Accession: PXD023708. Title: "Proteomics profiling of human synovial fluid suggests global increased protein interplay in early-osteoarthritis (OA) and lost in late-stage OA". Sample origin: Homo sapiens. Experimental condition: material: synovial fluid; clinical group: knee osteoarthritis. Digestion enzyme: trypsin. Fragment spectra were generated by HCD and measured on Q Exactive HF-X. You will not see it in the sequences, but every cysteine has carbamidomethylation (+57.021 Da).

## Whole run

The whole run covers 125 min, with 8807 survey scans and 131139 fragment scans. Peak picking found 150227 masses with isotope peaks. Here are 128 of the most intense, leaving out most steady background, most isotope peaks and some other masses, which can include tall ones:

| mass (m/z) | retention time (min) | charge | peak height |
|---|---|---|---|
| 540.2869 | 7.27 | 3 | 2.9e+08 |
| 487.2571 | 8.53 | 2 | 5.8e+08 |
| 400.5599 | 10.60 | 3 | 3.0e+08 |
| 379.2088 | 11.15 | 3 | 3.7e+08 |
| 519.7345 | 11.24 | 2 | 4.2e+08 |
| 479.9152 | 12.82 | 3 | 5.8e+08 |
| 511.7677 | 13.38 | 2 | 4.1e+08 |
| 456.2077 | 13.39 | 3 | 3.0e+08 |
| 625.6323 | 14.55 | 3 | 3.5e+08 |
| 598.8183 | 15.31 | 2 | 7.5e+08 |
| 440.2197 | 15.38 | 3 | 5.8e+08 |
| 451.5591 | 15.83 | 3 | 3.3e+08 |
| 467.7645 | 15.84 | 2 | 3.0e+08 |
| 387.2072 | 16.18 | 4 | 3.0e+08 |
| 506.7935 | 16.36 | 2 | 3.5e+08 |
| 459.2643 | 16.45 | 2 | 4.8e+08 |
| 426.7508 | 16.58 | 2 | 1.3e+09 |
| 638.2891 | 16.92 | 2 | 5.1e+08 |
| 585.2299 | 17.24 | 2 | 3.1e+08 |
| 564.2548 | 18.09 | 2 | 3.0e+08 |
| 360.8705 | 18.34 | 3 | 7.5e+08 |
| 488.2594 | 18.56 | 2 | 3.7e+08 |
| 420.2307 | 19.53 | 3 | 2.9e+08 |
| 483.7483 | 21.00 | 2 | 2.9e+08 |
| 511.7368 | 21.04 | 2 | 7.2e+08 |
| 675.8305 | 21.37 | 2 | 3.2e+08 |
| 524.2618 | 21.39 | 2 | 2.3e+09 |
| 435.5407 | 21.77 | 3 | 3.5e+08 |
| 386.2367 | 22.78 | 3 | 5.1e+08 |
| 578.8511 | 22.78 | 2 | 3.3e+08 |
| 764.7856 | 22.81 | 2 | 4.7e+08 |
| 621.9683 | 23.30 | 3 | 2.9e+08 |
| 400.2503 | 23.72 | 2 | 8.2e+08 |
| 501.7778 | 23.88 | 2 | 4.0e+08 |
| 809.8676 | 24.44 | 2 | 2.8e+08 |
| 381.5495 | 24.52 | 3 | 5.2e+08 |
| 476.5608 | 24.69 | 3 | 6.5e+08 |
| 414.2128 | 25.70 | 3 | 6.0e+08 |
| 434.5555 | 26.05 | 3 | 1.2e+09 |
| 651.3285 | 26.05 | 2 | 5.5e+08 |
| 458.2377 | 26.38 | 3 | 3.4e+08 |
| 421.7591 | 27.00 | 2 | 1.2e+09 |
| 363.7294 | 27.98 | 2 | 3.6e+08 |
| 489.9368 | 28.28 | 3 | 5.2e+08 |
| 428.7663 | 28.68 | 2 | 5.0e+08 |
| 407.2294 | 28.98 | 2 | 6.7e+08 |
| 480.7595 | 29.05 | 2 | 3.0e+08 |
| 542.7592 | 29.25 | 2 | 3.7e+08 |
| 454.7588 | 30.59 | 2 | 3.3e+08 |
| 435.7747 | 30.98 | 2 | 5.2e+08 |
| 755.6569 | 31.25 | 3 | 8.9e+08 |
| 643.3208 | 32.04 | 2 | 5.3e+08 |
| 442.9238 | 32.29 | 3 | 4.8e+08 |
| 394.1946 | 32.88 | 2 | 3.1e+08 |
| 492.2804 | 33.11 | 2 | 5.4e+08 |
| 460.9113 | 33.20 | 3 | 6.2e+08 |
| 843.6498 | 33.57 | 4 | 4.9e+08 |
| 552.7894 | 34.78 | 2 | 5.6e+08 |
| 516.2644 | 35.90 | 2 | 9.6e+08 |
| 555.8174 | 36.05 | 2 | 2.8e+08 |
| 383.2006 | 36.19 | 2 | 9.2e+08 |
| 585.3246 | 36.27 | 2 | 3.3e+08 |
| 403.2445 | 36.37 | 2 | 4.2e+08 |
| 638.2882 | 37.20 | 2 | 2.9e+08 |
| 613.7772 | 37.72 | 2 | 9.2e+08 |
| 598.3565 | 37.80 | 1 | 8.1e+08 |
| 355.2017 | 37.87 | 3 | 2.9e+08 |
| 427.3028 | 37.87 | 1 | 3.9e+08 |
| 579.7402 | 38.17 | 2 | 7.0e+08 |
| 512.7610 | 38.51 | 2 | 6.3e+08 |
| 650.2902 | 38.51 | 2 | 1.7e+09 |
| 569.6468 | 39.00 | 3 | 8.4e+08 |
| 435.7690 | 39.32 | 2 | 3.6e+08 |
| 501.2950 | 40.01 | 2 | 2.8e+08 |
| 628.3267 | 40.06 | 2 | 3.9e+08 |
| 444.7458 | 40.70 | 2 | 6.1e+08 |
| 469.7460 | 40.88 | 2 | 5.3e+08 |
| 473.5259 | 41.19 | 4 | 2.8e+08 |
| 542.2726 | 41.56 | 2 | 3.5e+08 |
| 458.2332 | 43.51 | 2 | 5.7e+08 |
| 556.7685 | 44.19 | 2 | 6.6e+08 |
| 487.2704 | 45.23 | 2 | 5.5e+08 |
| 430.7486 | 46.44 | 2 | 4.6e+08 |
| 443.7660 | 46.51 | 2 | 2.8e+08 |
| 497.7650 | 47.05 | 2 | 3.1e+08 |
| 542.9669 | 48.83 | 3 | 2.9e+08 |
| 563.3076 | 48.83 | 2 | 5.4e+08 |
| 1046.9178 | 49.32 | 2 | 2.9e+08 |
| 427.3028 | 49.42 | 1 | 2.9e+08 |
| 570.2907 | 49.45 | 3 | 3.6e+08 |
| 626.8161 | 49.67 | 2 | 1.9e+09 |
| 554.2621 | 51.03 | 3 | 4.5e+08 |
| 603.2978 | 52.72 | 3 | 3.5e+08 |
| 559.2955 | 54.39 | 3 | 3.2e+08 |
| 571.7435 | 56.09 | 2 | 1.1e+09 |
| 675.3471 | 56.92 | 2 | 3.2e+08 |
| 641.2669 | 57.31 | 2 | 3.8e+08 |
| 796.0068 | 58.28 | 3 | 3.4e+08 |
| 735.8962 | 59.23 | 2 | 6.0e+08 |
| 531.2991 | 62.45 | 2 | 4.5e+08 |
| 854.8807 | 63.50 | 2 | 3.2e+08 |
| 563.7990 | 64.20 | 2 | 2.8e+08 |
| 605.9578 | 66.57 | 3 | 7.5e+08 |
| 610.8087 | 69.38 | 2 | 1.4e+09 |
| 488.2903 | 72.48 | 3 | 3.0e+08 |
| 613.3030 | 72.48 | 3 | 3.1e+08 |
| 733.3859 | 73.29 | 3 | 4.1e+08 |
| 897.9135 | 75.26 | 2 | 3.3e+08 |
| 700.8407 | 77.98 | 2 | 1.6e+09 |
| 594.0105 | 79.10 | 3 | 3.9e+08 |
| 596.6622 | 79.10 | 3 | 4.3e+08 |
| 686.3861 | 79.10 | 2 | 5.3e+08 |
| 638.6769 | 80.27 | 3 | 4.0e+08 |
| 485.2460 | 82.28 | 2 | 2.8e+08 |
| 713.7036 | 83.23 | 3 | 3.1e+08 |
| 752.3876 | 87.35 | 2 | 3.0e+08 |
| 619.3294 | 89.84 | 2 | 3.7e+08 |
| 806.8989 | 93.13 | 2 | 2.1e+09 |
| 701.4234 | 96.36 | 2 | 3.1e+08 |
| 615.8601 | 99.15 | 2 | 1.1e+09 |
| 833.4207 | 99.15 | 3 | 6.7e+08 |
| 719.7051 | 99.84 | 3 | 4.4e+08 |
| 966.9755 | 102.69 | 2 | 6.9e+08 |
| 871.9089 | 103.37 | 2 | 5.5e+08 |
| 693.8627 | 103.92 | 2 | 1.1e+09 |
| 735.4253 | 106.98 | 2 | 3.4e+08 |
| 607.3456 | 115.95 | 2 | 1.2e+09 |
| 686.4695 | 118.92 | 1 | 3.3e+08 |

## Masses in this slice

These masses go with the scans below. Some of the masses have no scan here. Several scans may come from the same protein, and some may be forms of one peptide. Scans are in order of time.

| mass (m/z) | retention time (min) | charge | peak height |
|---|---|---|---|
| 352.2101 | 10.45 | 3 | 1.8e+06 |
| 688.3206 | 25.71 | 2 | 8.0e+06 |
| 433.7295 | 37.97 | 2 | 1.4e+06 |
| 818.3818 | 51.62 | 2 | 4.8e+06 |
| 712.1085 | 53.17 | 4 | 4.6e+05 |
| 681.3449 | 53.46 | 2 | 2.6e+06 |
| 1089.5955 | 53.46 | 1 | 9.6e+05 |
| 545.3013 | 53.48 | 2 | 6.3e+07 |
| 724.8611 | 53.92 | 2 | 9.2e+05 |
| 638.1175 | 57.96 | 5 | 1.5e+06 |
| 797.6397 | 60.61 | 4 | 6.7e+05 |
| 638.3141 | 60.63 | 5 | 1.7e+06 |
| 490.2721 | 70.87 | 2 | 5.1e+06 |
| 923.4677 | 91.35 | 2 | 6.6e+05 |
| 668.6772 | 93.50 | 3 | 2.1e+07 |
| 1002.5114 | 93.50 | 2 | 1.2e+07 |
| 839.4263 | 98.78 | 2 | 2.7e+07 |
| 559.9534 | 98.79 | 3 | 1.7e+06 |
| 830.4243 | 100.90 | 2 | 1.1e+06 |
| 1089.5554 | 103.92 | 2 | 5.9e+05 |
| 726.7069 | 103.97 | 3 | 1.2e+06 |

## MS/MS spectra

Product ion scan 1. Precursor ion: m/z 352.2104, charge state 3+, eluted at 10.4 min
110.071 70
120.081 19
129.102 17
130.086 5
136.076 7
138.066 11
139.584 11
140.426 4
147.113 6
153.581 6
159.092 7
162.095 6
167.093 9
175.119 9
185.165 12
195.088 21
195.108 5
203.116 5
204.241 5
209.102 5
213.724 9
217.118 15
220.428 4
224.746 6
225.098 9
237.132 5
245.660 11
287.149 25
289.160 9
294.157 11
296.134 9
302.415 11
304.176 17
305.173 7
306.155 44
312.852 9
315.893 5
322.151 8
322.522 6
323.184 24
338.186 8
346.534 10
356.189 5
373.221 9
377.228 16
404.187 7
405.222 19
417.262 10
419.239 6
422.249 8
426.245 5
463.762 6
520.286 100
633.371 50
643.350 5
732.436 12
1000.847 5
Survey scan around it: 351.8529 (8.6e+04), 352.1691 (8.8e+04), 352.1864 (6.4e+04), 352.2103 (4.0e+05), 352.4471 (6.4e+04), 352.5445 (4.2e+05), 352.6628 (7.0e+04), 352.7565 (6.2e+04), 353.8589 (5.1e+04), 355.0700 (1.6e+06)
Candidates, best first:
1. KGHVLFRPT [0.99]
Assignments:
217.118 → y2+
373.221 → y3+
520.286 → y4+
633.371 → y5+
732.436 → y6+
463.762 → y8++
323.184 → b3+
162.095 → b3++
422.249 → b4+
356.189 → y3-NH3+
426.245 → y7-H2O++
305.173 → b3-H2O+
306.155 → b3-NH3+
153.581 → b3-NH3++
405.222 → b4-NH3+
203.116 → b4-NH3++
346.534 → prec-NH3+++
167.093 → internal GH-CO
195.088 → internal GH
237.132 → internal HV
294.157 → internal GHV
304.176 → internal FR
417.262 → internal LFR
110.071 → immonium H
120.081 → immonium F

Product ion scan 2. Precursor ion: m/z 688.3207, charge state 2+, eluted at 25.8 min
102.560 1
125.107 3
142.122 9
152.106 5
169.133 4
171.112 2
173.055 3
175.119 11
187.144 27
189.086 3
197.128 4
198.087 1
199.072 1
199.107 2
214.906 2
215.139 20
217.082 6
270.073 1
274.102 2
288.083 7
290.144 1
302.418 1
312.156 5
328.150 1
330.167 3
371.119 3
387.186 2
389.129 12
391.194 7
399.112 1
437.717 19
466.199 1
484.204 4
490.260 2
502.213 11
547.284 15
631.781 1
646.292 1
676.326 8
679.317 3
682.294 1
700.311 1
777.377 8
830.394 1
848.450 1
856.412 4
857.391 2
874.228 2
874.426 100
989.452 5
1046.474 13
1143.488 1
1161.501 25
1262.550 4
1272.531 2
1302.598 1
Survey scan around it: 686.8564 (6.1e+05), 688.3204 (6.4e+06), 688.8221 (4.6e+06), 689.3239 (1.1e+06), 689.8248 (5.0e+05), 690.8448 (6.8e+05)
Candidates, best first:
1. LTDGDPTEGVTDR [0.99]
Assignments:
175.119 → y1+
290.144 → y2+
391.194 → y3+
490.260 → y4+
547.284 → y5+
676.326 → y6+
777.377 → y7+
874.426 → y8+
437.717 → y8++
989.452 → y9+
1046.474 → y10+
1161.501 → y11+
1262.550 → y12+
631.781 → y12++
215.139 → b2+
330.167 → b3+
387.186 → b4+
502.213 → b5+
700.311 → b7+
856.412 → y8-H2O+
857.391 → y8-NH3+
1143.488 → y11-H2O+
197.128 → b2-H2O+
312.156 → b3-H2O+
484.204 → b5-H2O+
187.144 → a2+
679.317 → prec-H2O++
171.112 → internal PT-CO
173.055 → internal DG
189.086 → internal TD-CO
199.072 → internal TD-H2O
199.107 → internal PT
217.082 → internal TD
274.102 → internal TDG
288.083 → internal DGD
328.150 → internal PTE
389.129 → internal TDGD

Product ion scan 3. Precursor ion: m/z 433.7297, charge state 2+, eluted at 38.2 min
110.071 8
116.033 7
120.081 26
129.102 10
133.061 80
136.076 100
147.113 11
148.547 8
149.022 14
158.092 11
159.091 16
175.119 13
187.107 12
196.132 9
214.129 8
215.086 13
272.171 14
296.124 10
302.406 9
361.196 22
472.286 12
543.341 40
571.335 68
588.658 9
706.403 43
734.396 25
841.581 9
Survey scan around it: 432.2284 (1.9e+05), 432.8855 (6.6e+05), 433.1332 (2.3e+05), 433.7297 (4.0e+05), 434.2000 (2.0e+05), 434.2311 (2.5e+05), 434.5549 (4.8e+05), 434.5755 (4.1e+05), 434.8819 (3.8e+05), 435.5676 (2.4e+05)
Candidates, best first:
1. GRFPLYN [0.90]
Assignments:
133.061 → y1+
296.124 → y2+
214.129 → b2+
361.196 → b3+
571.335 → b5+
734.396 → b6+
116.033 → y1-NH3+
543.341 → a5+
706.403 → a6+
120.081 → immonium F
136.076 → immonium Y

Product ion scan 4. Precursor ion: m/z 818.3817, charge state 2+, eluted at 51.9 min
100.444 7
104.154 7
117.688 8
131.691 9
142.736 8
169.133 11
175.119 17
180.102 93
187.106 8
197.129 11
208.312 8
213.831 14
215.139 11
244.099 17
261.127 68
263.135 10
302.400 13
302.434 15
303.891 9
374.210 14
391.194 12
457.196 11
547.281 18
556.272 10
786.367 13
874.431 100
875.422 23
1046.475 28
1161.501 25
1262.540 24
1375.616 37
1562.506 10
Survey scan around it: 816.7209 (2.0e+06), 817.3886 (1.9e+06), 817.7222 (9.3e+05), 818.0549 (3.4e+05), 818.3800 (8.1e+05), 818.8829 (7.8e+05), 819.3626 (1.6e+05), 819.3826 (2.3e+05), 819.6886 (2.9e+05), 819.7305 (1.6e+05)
Relative to scan 2, this peptide measures about 260.12 Da heavier. Recurring here: scan 2's y1+, y3+, y5+, y8+, y10+, y11+ and y12+.
Candidates, best first:
1. IM(ox)LTDGDPTEGVTDR [0.99]
Assignments:
175.119 → y1+
391.194 → y3+
547.281 → y5+
874.431 → y8+
1046.475 → y10+
1161.501 → y11+
1262.540 → y12+
261.127 → b2+
374.210 → b3+
197.129 → b2-CH4SO+
215.139 → internal LT

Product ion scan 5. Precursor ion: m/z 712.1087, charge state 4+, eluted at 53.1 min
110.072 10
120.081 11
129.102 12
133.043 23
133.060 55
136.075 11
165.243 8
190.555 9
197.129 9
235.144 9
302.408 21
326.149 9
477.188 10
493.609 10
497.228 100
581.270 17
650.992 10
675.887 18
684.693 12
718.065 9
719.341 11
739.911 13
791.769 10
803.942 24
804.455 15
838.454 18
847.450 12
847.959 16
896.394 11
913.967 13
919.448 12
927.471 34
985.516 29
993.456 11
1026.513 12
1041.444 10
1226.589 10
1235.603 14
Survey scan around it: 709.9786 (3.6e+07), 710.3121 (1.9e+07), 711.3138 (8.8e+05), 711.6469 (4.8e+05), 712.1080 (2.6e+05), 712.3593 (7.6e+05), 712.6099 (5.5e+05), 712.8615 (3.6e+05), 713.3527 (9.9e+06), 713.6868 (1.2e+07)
Candidates, best first:
1. KGHVLFRPTVSQQQSCPTCSTSLLN [0.90]
Assignments:
133.060 → y1+
675.887 → b12++
739.911 → b13++
493.609 → b13+++
803.942 → b14++
847.450 → b15++
927.471 → b16++
650.992 → b17+++
1026.513 → b18++
684.693 → b18+++
838.454 → b15-H2O++
1235.603 → b22-NH3++
110.072 → immonium H
120.081 → immonium F
133.043 → immonium C(cam)
847.959 → b15++ isotope

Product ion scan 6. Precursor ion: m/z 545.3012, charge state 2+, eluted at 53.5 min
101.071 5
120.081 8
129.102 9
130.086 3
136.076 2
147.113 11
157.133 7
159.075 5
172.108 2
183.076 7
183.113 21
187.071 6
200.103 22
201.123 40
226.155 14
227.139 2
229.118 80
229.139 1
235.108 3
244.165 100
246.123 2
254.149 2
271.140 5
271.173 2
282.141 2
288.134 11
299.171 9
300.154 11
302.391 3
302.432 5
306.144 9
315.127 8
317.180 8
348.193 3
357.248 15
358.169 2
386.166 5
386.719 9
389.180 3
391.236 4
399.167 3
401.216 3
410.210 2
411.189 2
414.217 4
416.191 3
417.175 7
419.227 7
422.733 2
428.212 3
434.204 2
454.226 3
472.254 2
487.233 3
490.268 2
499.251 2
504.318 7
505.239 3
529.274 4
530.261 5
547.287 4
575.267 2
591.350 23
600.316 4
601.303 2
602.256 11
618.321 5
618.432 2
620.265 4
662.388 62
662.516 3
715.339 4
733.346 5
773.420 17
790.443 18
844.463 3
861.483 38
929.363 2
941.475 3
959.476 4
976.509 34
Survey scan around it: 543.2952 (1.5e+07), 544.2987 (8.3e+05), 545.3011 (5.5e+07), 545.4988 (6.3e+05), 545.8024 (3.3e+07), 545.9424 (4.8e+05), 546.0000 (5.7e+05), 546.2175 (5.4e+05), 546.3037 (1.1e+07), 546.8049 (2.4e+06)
Candidates, best first:
1. LDAQASFLPK [0.99]
Assignments:
147.113 → y1+
244.165 → y2+
357.248 → y3+
504.318 → y4+
591.350 → y5+
662.388 → y6+
790.443 → y7+
861.483 → y8+
976.509 → y9+
229.118 → b2+
300.154 → b3+
428.212 → b4+
499.251 → b5+
733.346 → b7+
129.102 → y1-H2O+
130.086 → y1-NH3+
226.155 → y2-H2O+
227.139 → y2-NH3+
773.420 → y7-NH3+
386.719 → y7-H2O++
844.463 → y8-NH3+
422.733 → y8-NH3++
959.476 → y9-NH3+
282.141 → b3-H2O+
411.189 → b4-NH3+
715.339 → b7-H2O+
201.123 → a2+
159.075 → internal AS
172.108 → internal AQ-CO
187.071 → internal DA
200.103 → internal AQ
235.108 → internal SF
271.140 → internal AQA
288.134 → internal ASF-H2O
306.144 → internal ASF
315.127 → internal DAQ
348.193 → internal SFL
358.169 → internal AQAS
386.166 → internal DAQA
419.227 → internal ASFL
434.204 → internal QASF
101.071 → immonium Q
120.081 → immonium F

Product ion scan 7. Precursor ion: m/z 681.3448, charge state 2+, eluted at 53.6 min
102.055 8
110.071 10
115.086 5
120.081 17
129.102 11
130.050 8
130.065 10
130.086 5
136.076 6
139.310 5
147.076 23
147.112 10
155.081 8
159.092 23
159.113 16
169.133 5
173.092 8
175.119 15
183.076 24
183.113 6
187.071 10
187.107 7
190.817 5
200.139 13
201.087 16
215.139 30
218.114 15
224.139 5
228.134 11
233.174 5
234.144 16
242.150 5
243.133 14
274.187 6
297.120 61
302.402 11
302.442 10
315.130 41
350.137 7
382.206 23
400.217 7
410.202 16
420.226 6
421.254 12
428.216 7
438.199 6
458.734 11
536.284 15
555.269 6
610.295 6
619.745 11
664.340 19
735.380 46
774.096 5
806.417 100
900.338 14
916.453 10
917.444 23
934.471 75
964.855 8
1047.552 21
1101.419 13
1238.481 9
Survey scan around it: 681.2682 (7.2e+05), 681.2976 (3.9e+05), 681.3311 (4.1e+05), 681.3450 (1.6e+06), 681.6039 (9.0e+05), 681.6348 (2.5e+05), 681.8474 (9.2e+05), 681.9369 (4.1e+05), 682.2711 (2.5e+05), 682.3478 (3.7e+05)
Candidates, best first:
1. EANLQAAQDFVR [0.99]
Assignments:
175.119 → y1+
274.187 → y2+
421.254 → y3+
536.284 → y4+
664.340 → y5+
735.380 → y6+
806.417 → y7+
934.471 → y8+
1047.552 → y9+
201.087 → b2+
315.130 → b3+
428.216 → b4+
916.453 → y8-H2O+
917.444 → y8-NH3+
458.734 → y8-H2O++
183.076 → b2-H2O+
297.120 → b3-H2O+
410.202 → b4-H2O+
102.055 → a1+
173.092 → a2+
400.217 → a4+
200.139 → internal NL-CO
228.134 → internal NL
242.150 → internal LQ
120.081 → immonium F

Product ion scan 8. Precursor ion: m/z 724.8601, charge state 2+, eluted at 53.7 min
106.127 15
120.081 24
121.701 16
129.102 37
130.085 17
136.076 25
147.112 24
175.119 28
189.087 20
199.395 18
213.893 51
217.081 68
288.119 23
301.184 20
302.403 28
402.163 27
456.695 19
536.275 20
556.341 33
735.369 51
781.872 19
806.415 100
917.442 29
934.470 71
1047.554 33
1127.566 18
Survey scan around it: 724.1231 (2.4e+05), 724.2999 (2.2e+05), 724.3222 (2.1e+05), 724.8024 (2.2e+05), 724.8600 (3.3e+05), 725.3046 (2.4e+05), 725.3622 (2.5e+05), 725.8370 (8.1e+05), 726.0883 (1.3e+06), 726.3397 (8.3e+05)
Relative to scan 7, the neutral mass is about 87.03 Da heavier. Shared peaks include that scan's y1+, y4+, y6+, y7+, y8+ and y9+. Moved by the same mass: that scan's b2+ to 288.119 (b3+ here), b3+ to 402.163 (b4+ here).
Candidates, best first:
1. SEANLQAAQDFVR [0.99]
Assignments:
175.119 → y1+
536.275 → y4+
735.369 → y6+
806.415 → y7+
934.470 → y8+
1047.554 → y9+
217.081 → b2+
288.119 → b3+
402.163 → b4+
917.442 → y8-NH3+
189.087 → a2+
120.081 → immonium F

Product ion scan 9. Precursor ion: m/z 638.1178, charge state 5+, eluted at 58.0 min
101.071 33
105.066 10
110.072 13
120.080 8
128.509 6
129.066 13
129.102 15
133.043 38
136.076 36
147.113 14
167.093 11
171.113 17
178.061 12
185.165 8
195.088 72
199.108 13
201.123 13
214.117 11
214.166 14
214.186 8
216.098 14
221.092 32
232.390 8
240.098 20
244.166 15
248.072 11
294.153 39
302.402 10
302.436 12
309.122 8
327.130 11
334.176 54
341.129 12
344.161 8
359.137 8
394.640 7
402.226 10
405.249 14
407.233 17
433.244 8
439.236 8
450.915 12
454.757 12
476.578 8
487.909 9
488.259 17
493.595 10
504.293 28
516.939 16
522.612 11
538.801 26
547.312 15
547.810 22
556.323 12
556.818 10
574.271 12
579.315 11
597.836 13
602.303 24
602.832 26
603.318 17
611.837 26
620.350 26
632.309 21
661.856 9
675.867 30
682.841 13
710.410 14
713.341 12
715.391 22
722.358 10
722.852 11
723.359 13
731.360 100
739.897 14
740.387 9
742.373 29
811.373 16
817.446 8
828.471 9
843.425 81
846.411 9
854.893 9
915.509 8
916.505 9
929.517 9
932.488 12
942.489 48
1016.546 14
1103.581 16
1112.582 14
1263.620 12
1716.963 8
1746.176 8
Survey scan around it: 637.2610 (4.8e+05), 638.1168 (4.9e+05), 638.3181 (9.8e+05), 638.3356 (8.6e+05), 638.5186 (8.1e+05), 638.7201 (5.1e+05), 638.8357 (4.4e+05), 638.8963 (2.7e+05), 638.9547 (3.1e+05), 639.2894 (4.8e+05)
Candidates, best first:
1. GHVLFRPTVSQQQSCPTCSTSLLNGHFK [0.99]
Assignments:
147.113 → y1+
488.259 → y4+
602.303 → y5+
715.391 → y6+
828.471 → y7+
915.509 → y8+
1016.546 → y9+
1103.581 → y10+
1263.620 → y11+
632.309 → y11++
682.841 → y12++
731.360 → y13++
487.909 → y13+++
811.373 → y14++
854.893 → y15++
195.088 → b2+
294.153 → b3+
407.233 → b4+
710.410 → b6+
454.757 → b8++
504.293 → b9++
547.810 → b10++
611.837 → b11++
675.867 → b12++
450.915 → b12+++
739.897 → b13++
493.595 → b13+++
522.612 → b14+++
129.102 → y1-H2O+
722.358 → y13-H2O++
722.852 → y13-NH3++
538.801 → b10-H2O++
602.832 → b11-H2O++
603.318 → b11-NH3++
167.093 → a2+
171.113 → internal PT-CO
199.108 → internal PT
201.123 → internal TV
216.098 → internal SQ
248.072 → internal SC
341.129 → internal CPT-H2O
359.137 → internal CPT
101.071 → immonium Q
110.072 → immonium H
120.080 → immonium F
133.043 → immonium C(cam)
723.359 → y13-NH3++ isotope
916.505 → y8+ isotope
Likely also present: YGLVTYATYPK [z=2] - b2+ 221.092, y2+ 244.166, b3+ 334.176, b4+ 433.244, y5+ 579.315, y6+ 742.373, y7+ 843.425, y8+ 942.489

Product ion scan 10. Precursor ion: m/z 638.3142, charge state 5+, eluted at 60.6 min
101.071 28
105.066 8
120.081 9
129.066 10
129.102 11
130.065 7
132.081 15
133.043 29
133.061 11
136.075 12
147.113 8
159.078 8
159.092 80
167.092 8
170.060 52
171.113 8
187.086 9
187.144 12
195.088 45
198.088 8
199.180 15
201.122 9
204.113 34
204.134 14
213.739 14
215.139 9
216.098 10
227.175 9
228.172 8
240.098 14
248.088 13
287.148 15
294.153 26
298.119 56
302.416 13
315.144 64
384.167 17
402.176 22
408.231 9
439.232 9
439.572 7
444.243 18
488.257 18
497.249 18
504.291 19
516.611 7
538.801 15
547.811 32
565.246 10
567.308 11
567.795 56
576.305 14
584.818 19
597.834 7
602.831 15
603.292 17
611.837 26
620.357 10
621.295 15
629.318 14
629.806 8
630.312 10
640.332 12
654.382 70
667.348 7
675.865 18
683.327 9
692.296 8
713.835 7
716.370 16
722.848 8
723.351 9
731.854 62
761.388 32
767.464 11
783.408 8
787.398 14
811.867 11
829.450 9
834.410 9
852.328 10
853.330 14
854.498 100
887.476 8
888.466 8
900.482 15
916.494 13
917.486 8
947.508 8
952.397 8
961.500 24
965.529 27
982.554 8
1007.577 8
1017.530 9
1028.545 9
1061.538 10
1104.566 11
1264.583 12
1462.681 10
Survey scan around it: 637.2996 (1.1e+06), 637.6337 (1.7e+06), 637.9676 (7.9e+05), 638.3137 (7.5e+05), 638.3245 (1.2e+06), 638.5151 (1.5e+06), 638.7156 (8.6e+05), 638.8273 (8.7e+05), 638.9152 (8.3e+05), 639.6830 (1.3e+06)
Compared with scan 9, the neutral mass is about 0.98 Da heavier. Recurring here: scan 9's b2+, b3+, b9++, b10++, b11++, b12++, y1+ and y4+. Moved by the same mass: that scan's y5+ to 603.292, y6+ to 716.370, y7+ to 829.450, y8+ to 916.494, y9+ to 1017.530.
Candidates, best first:
1. GHVLFRPTVSQQQSCPTCSTSLLN(deam)GHFK [0.98]
Assignments:
147.113 → y1+
488.257 → y4+
603.292 → y5+
716.370 → y6+
829.450 → y7+
916.494 → y8+
1017.530 → y9+
1104.566 → y10+
1264.583 → y11+
683.327 → y12++
1462.681 → y13+
731.854 → y13++
811.867 → y14++
195.088 → b2+
294.153 → b3+
1007.577 → b9+
504.291 → b9++
547.811 → b10++
611.837 → b11++
408.231 → b11+++
675.865 → b12++
783.408 → b14++
129.102 → y1-H2O+
722.848 → y13-H2O++
723.351 → y13-NH3++
538.801 → b10-H2O++
602.831 → b11-H2O++
667.348 → b12-NH3++
167.092 → a2+
101.071 → immonium Q
120.081 → immonium F
133.043 → immonium C(cam)

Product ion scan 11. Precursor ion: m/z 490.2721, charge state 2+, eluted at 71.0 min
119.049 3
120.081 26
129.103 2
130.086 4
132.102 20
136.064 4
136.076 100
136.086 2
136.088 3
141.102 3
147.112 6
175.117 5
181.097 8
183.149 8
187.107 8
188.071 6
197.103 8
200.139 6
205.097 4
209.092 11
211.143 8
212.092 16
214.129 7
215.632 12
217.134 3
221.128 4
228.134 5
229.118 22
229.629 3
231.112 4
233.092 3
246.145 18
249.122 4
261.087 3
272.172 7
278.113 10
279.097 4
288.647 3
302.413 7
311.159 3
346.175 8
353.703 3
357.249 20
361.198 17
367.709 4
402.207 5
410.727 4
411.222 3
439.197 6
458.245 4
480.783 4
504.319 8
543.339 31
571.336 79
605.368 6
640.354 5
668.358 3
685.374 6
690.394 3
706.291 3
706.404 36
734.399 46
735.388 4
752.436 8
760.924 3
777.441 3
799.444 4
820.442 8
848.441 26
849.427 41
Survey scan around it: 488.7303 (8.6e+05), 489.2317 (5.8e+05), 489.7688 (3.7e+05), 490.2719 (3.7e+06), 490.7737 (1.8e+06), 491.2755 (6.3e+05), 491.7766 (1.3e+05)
Compared with scan 3, the neutral mass is about 113.08 Da heavier. Recurring here: that scan's b2+, b3+, b5+ and b6+. Shifted by that mass: scan 3's y1+ to 246.145 (y2+ here).
Candidates, best first:
1. GRFPLYNL [0.99]
Assignments:
132.102 → y1+
246.145 → y2+
214.129 → b2+
361.198 → b3+
229.629 → b4++
571.336 → b5+
734.399 → b6+
848.441 → b7+
228.134 → y2-H2O+
229.118 → y2-NH3+
197.103 → b2-NH3+
543.339 → a5+
706.404 → a6+
820.442 → a7+
183.149 → internal PL-CO
211.143 → internal PL
278.113 → internal YN
120.081 → immonium F
136.076 → immonium Y

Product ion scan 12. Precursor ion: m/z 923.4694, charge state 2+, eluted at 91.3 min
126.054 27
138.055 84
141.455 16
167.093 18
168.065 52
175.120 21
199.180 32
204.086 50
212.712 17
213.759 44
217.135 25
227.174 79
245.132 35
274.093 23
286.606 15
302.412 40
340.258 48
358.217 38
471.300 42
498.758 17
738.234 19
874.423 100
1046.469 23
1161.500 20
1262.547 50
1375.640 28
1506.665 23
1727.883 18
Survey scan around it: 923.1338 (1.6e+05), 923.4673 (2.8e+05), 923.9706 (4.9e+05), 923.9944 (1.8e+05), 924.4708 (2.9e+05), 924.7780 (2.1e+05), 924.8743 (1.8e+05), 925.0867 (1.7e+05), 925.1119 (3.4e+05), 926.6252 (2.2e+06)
Against scan 2, this peptide measures about 470.30 Da heavier. Shared peaks include scan 2's y1+, y8+, y10+, y11+ and y12+.
Candidates, best first:
1. ILIMLTDGDPTEGVTDR [0.99]
Assignments:
175.120 → y1+
874.423 → y8+
1046.469 → y10+
1161.500 → y11+
1262.547 → y12+
1375.640 → y13+
1506.665 → y14+
227.174 → b2+
340.258 → b3+
471.300 → b4+
199.180 → a2+
217.135 → internal IM-CO
245.132 → internal IM
358.217 → internal LIM

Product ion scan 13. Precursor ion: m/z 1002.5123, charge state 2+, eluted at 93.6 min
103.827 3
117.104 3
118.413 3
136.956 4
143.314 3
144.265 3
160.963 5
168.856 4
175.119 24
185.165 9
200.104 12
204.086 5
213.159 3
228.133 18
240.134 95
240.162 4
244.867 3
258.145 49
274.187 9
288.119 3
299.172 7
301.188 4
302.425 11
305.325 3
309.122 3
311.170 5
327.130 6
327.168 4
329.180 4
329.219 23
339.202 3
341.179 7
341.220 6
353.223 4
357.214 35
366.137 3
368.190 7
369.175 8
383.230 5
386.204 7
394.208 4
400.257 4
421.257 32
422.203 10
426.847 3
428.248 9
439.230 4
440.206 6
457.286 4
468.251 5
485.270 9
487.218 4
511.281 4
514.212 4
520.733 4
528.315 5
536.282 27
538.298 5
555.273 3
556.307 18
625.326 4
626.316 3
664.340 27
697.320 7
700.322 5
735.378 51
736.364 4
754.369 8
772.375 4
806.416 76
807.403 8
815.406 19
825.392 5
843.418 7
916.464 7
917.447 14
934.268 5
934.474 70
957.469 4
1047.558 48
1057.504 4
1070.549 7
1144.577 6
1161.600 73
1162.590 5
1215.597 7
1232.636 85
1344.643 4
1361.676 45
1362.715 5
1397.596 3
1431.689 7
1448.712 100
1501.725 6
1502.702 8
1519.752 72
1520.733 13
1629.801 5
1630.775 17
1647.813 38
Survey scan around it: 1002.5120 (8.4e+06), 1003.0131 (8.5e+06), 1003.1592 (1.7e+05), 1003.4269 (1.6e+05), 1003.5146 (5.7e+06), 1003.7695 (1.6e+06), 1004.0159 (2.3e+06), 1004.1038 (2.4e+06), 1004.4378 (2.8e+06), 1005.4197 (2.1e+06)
Compared with scan 8, the neutral mass is about 555.30 Da heavier. Recurring here: that scan's y1+, y4+, y6+, y7+, y8+ and y9+. Moved by the same mass: scan 8's b2+ to 772.375 (b8+ here), b3+ to 843.418 (b9+ here), b4+ to 957.469 (b10+ here).
Candidates, best first:
1. GSLVQASEANLQAAQDFVR [0.99]
Assignments:
175.119 → y1+
274.187 → y2+
421.257 → y3+
536.282 → y4+
664.340 → y5+
735.378 → y6+
806.416 → y7+
934.474 → y8+
1047.558 → y9+
1161.600 → y10+
1232.636 → y11+
1361.676 → y12+
1448.712 → y13+
1519.752 → y14+
1647.813 → y15+
258.145 → b3+
357.214 → b4+
485.270 → b5+
556.307 → b6+
772.375 → b8+
843.418 → b9+
957.469 → b10+
1070.549 → b11+
916.464 → y8-H2O+
917.447 → y8-NH3+
1144.577 → y10-NH3+
1215.597 → y11-NH3+
1344.643 → y12-NH3+
1431.689 → y13-NH3+
1501.725 → y14-H2O+
1629.801 → y15-H2O+
1630.775 → y15-NH3+
815.406 → y15-H2O++
240.134 → b3-H2O+
339.202 → b4-H2O+
468.251 → b5-NH3+
538.298 → b6-H2O+
625.326 → b7-H2O+
626.316 → b7-NH3+
754.369 → b8-H2O+
329.219 → a4+
528.315 → a6+
185.165 → internal LV-CO
200.104 → internal QA
213.159 → internal LV
228.133 → internal VQ
288.119 → internal ASE
299.172 → internal VQA
341.220 → internal LVQ
386.204 → internal VQAS
428.248 → internal SLVQ

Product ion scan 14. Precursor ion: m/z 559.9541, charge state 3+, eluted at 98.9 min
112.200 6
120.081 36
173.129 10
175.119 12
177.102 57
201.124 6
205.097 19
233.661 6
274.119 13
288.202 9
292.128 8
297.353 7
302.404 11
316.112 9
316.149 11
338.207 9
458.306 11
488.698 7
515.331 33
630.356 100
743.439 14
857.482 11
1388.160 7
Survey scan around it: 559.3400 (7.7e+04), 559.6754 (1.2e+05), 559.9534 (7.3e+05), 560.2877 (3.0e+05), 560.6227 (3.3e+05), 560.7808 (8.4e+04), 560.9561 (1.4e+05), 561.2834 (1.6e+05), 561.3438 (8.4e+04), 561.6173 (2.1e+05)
Candidates, best first:
1. GFSLDEATNLN(deam)GGLLR [0.99]
Assignments:
175.119 → y1+
288.202 → y2+
458.306 → y4+
515.331 → y5+
630.356 → y6+
743.439 → y7+
857.482 → y8+
205.097 → b2+
292.128 → b3+
274.119 → b3-H2O+
177.102 → a2+
173.129 → internal SL-CO
201.124 → internal SL
316.112 → internal DEA
316.149 → internal SLD
120.081 → immonium F

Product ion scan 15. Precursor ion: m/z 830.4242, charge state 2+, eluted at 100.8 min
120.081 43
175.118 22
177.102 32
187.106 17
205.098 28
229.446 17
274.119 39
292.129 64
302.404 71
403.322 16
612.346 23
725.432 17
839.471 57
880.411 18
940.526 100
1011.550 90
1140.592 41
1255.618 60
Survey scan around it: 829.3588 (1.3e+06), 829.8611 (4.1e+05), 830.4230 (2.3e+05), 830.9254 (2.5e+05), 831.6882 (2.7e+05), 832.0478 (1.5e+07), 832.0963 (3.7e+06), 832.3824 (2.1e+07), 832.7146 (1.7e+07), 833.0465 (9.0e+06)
Relative to scan 14, the neutral mass is about 18.01 Da lighter. Shared peaks include scan 14's b2+, b3+ and y1+. Shifted by that mass: that scan's y6+ to 612.346, y7+ to 725.432, y8+ to 839.471.
Candidates, best first:
1. GFSLDEATNLN(-nh3)GGLLR [0.70]
Assignments:
175.118 → y1+
612.346 → y6+
725.432 → y7+
839.471 → y8+
940.526 → y9+
1011.550 → y10+
1140.592 → y11+
1255.618 → y12+
205.098 → b2+
292.129 → b3+
274.119 → b3-H2O+
177.102 → a2+
120.081 → immonium F

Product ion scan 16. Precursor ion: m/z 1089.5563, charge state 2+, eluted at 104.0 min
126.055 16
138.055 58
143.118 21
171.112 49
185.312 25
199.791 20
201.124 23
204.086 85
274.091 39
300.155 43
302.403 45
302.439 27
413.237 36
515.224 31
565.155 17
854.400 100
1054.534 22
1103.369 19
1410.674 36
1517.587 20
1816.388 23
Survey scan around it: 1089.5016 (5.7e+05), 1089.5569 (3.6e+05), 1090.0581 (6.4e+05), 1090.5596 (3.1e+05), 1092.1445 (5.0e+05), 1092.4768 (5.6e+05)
Candidates, best first:
1. GIEILNQVQESLPELSNHAS [0.90]
Assignments:
515.224 → y5+
854.400 → y8+
1054.534 → y10+
1410.674 → y13+
171.112 → b2+
300.155 → b3+
413.237 → b4+
143.118 → a2+
201.124 → internal SL

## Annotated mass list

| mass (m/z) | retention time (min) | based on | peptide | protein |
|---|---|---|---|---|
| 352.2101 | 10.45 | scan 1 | KGHVLFRPT | ITIH1 |
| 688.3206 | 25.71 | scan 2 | LTDGDPTEGVTDR | ITIH1 |
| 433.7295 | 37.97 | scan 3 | GRFPLYN | ITIH1 |
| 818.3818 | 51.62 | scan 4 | IM(ox)LTDGDPTEGVTDR | ITIH1 |
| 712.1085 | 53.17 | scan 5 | KGHVLFRPTVSQQQSCPTCSTSLLN | ITIH1 |
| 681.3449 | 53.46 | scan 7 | EANLQAAQDFVR | ITIH1 |
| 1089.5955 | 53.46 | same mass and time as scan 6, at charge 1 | LDAQASFLPK | ITIH1 |
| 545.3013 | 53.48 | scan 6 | LDAQASFLPK | ITIH1 |
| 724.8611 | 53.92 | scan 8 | SEANLQAAQDFVR | ITIH1 |
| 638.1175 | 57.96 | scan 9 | GHVLFRPTVSQQQSCPTCSTSLLNGHFK | ITIH1 |
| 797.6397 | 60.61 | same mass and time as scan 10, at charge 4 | GHVLFRPTVSQQQSCPTCSTSLLN(deam)GHFK | ITIH1 |
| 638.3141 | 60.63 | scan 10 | GHVLFRPTVSQQQSCPTCSTSLLN(deam)GHFK | ITIH1 |
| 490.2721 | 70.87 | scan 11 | GRFPLYNL | ITIH1 |
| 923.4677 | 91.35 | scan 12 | ILIMLTDGDPTEGVTDR | ITIH1 |
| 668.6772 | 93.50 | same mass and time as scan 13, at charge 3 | GSLVQASEANLQAAQDFVR | ITIH1 |
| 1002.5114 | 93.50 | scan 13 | GSLVQASEANLQAAQDFVR | ITIH1 |
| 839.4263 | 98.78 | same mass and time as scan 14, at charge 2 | GFSLDEATNLN(deam)GGLLR | ITIH1 |
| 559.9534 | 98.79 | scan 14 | GFSLDEATNLN(deam)GGLLR | ITIH1 |
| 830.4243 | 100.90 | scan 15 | GFSLDEATNLN(-nh3)GGLLR (uncertain) | ITIH1, if the peptide is right |
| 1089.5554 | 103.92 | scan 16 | GIEILNQVQESLPELSNHAS | ITIH1 |
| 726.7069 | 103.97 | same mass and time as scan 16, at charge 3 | GIEILNQVQESLPELSNHAS | ITIH1 |

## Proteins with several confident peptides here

- Scans 1, 2, 3, 4, 5, 6, 7, 8, 9, 10, 11, 12, 13, 14 and 16: 14 peptides of Inter-alpha-trypsin inhibitor heavy chain H1 (ITIH1, P19827). These scans cover residues 205-214, 229-257, 342-413 and 426-433 of its 911 residues. Scan 15 may belong here too.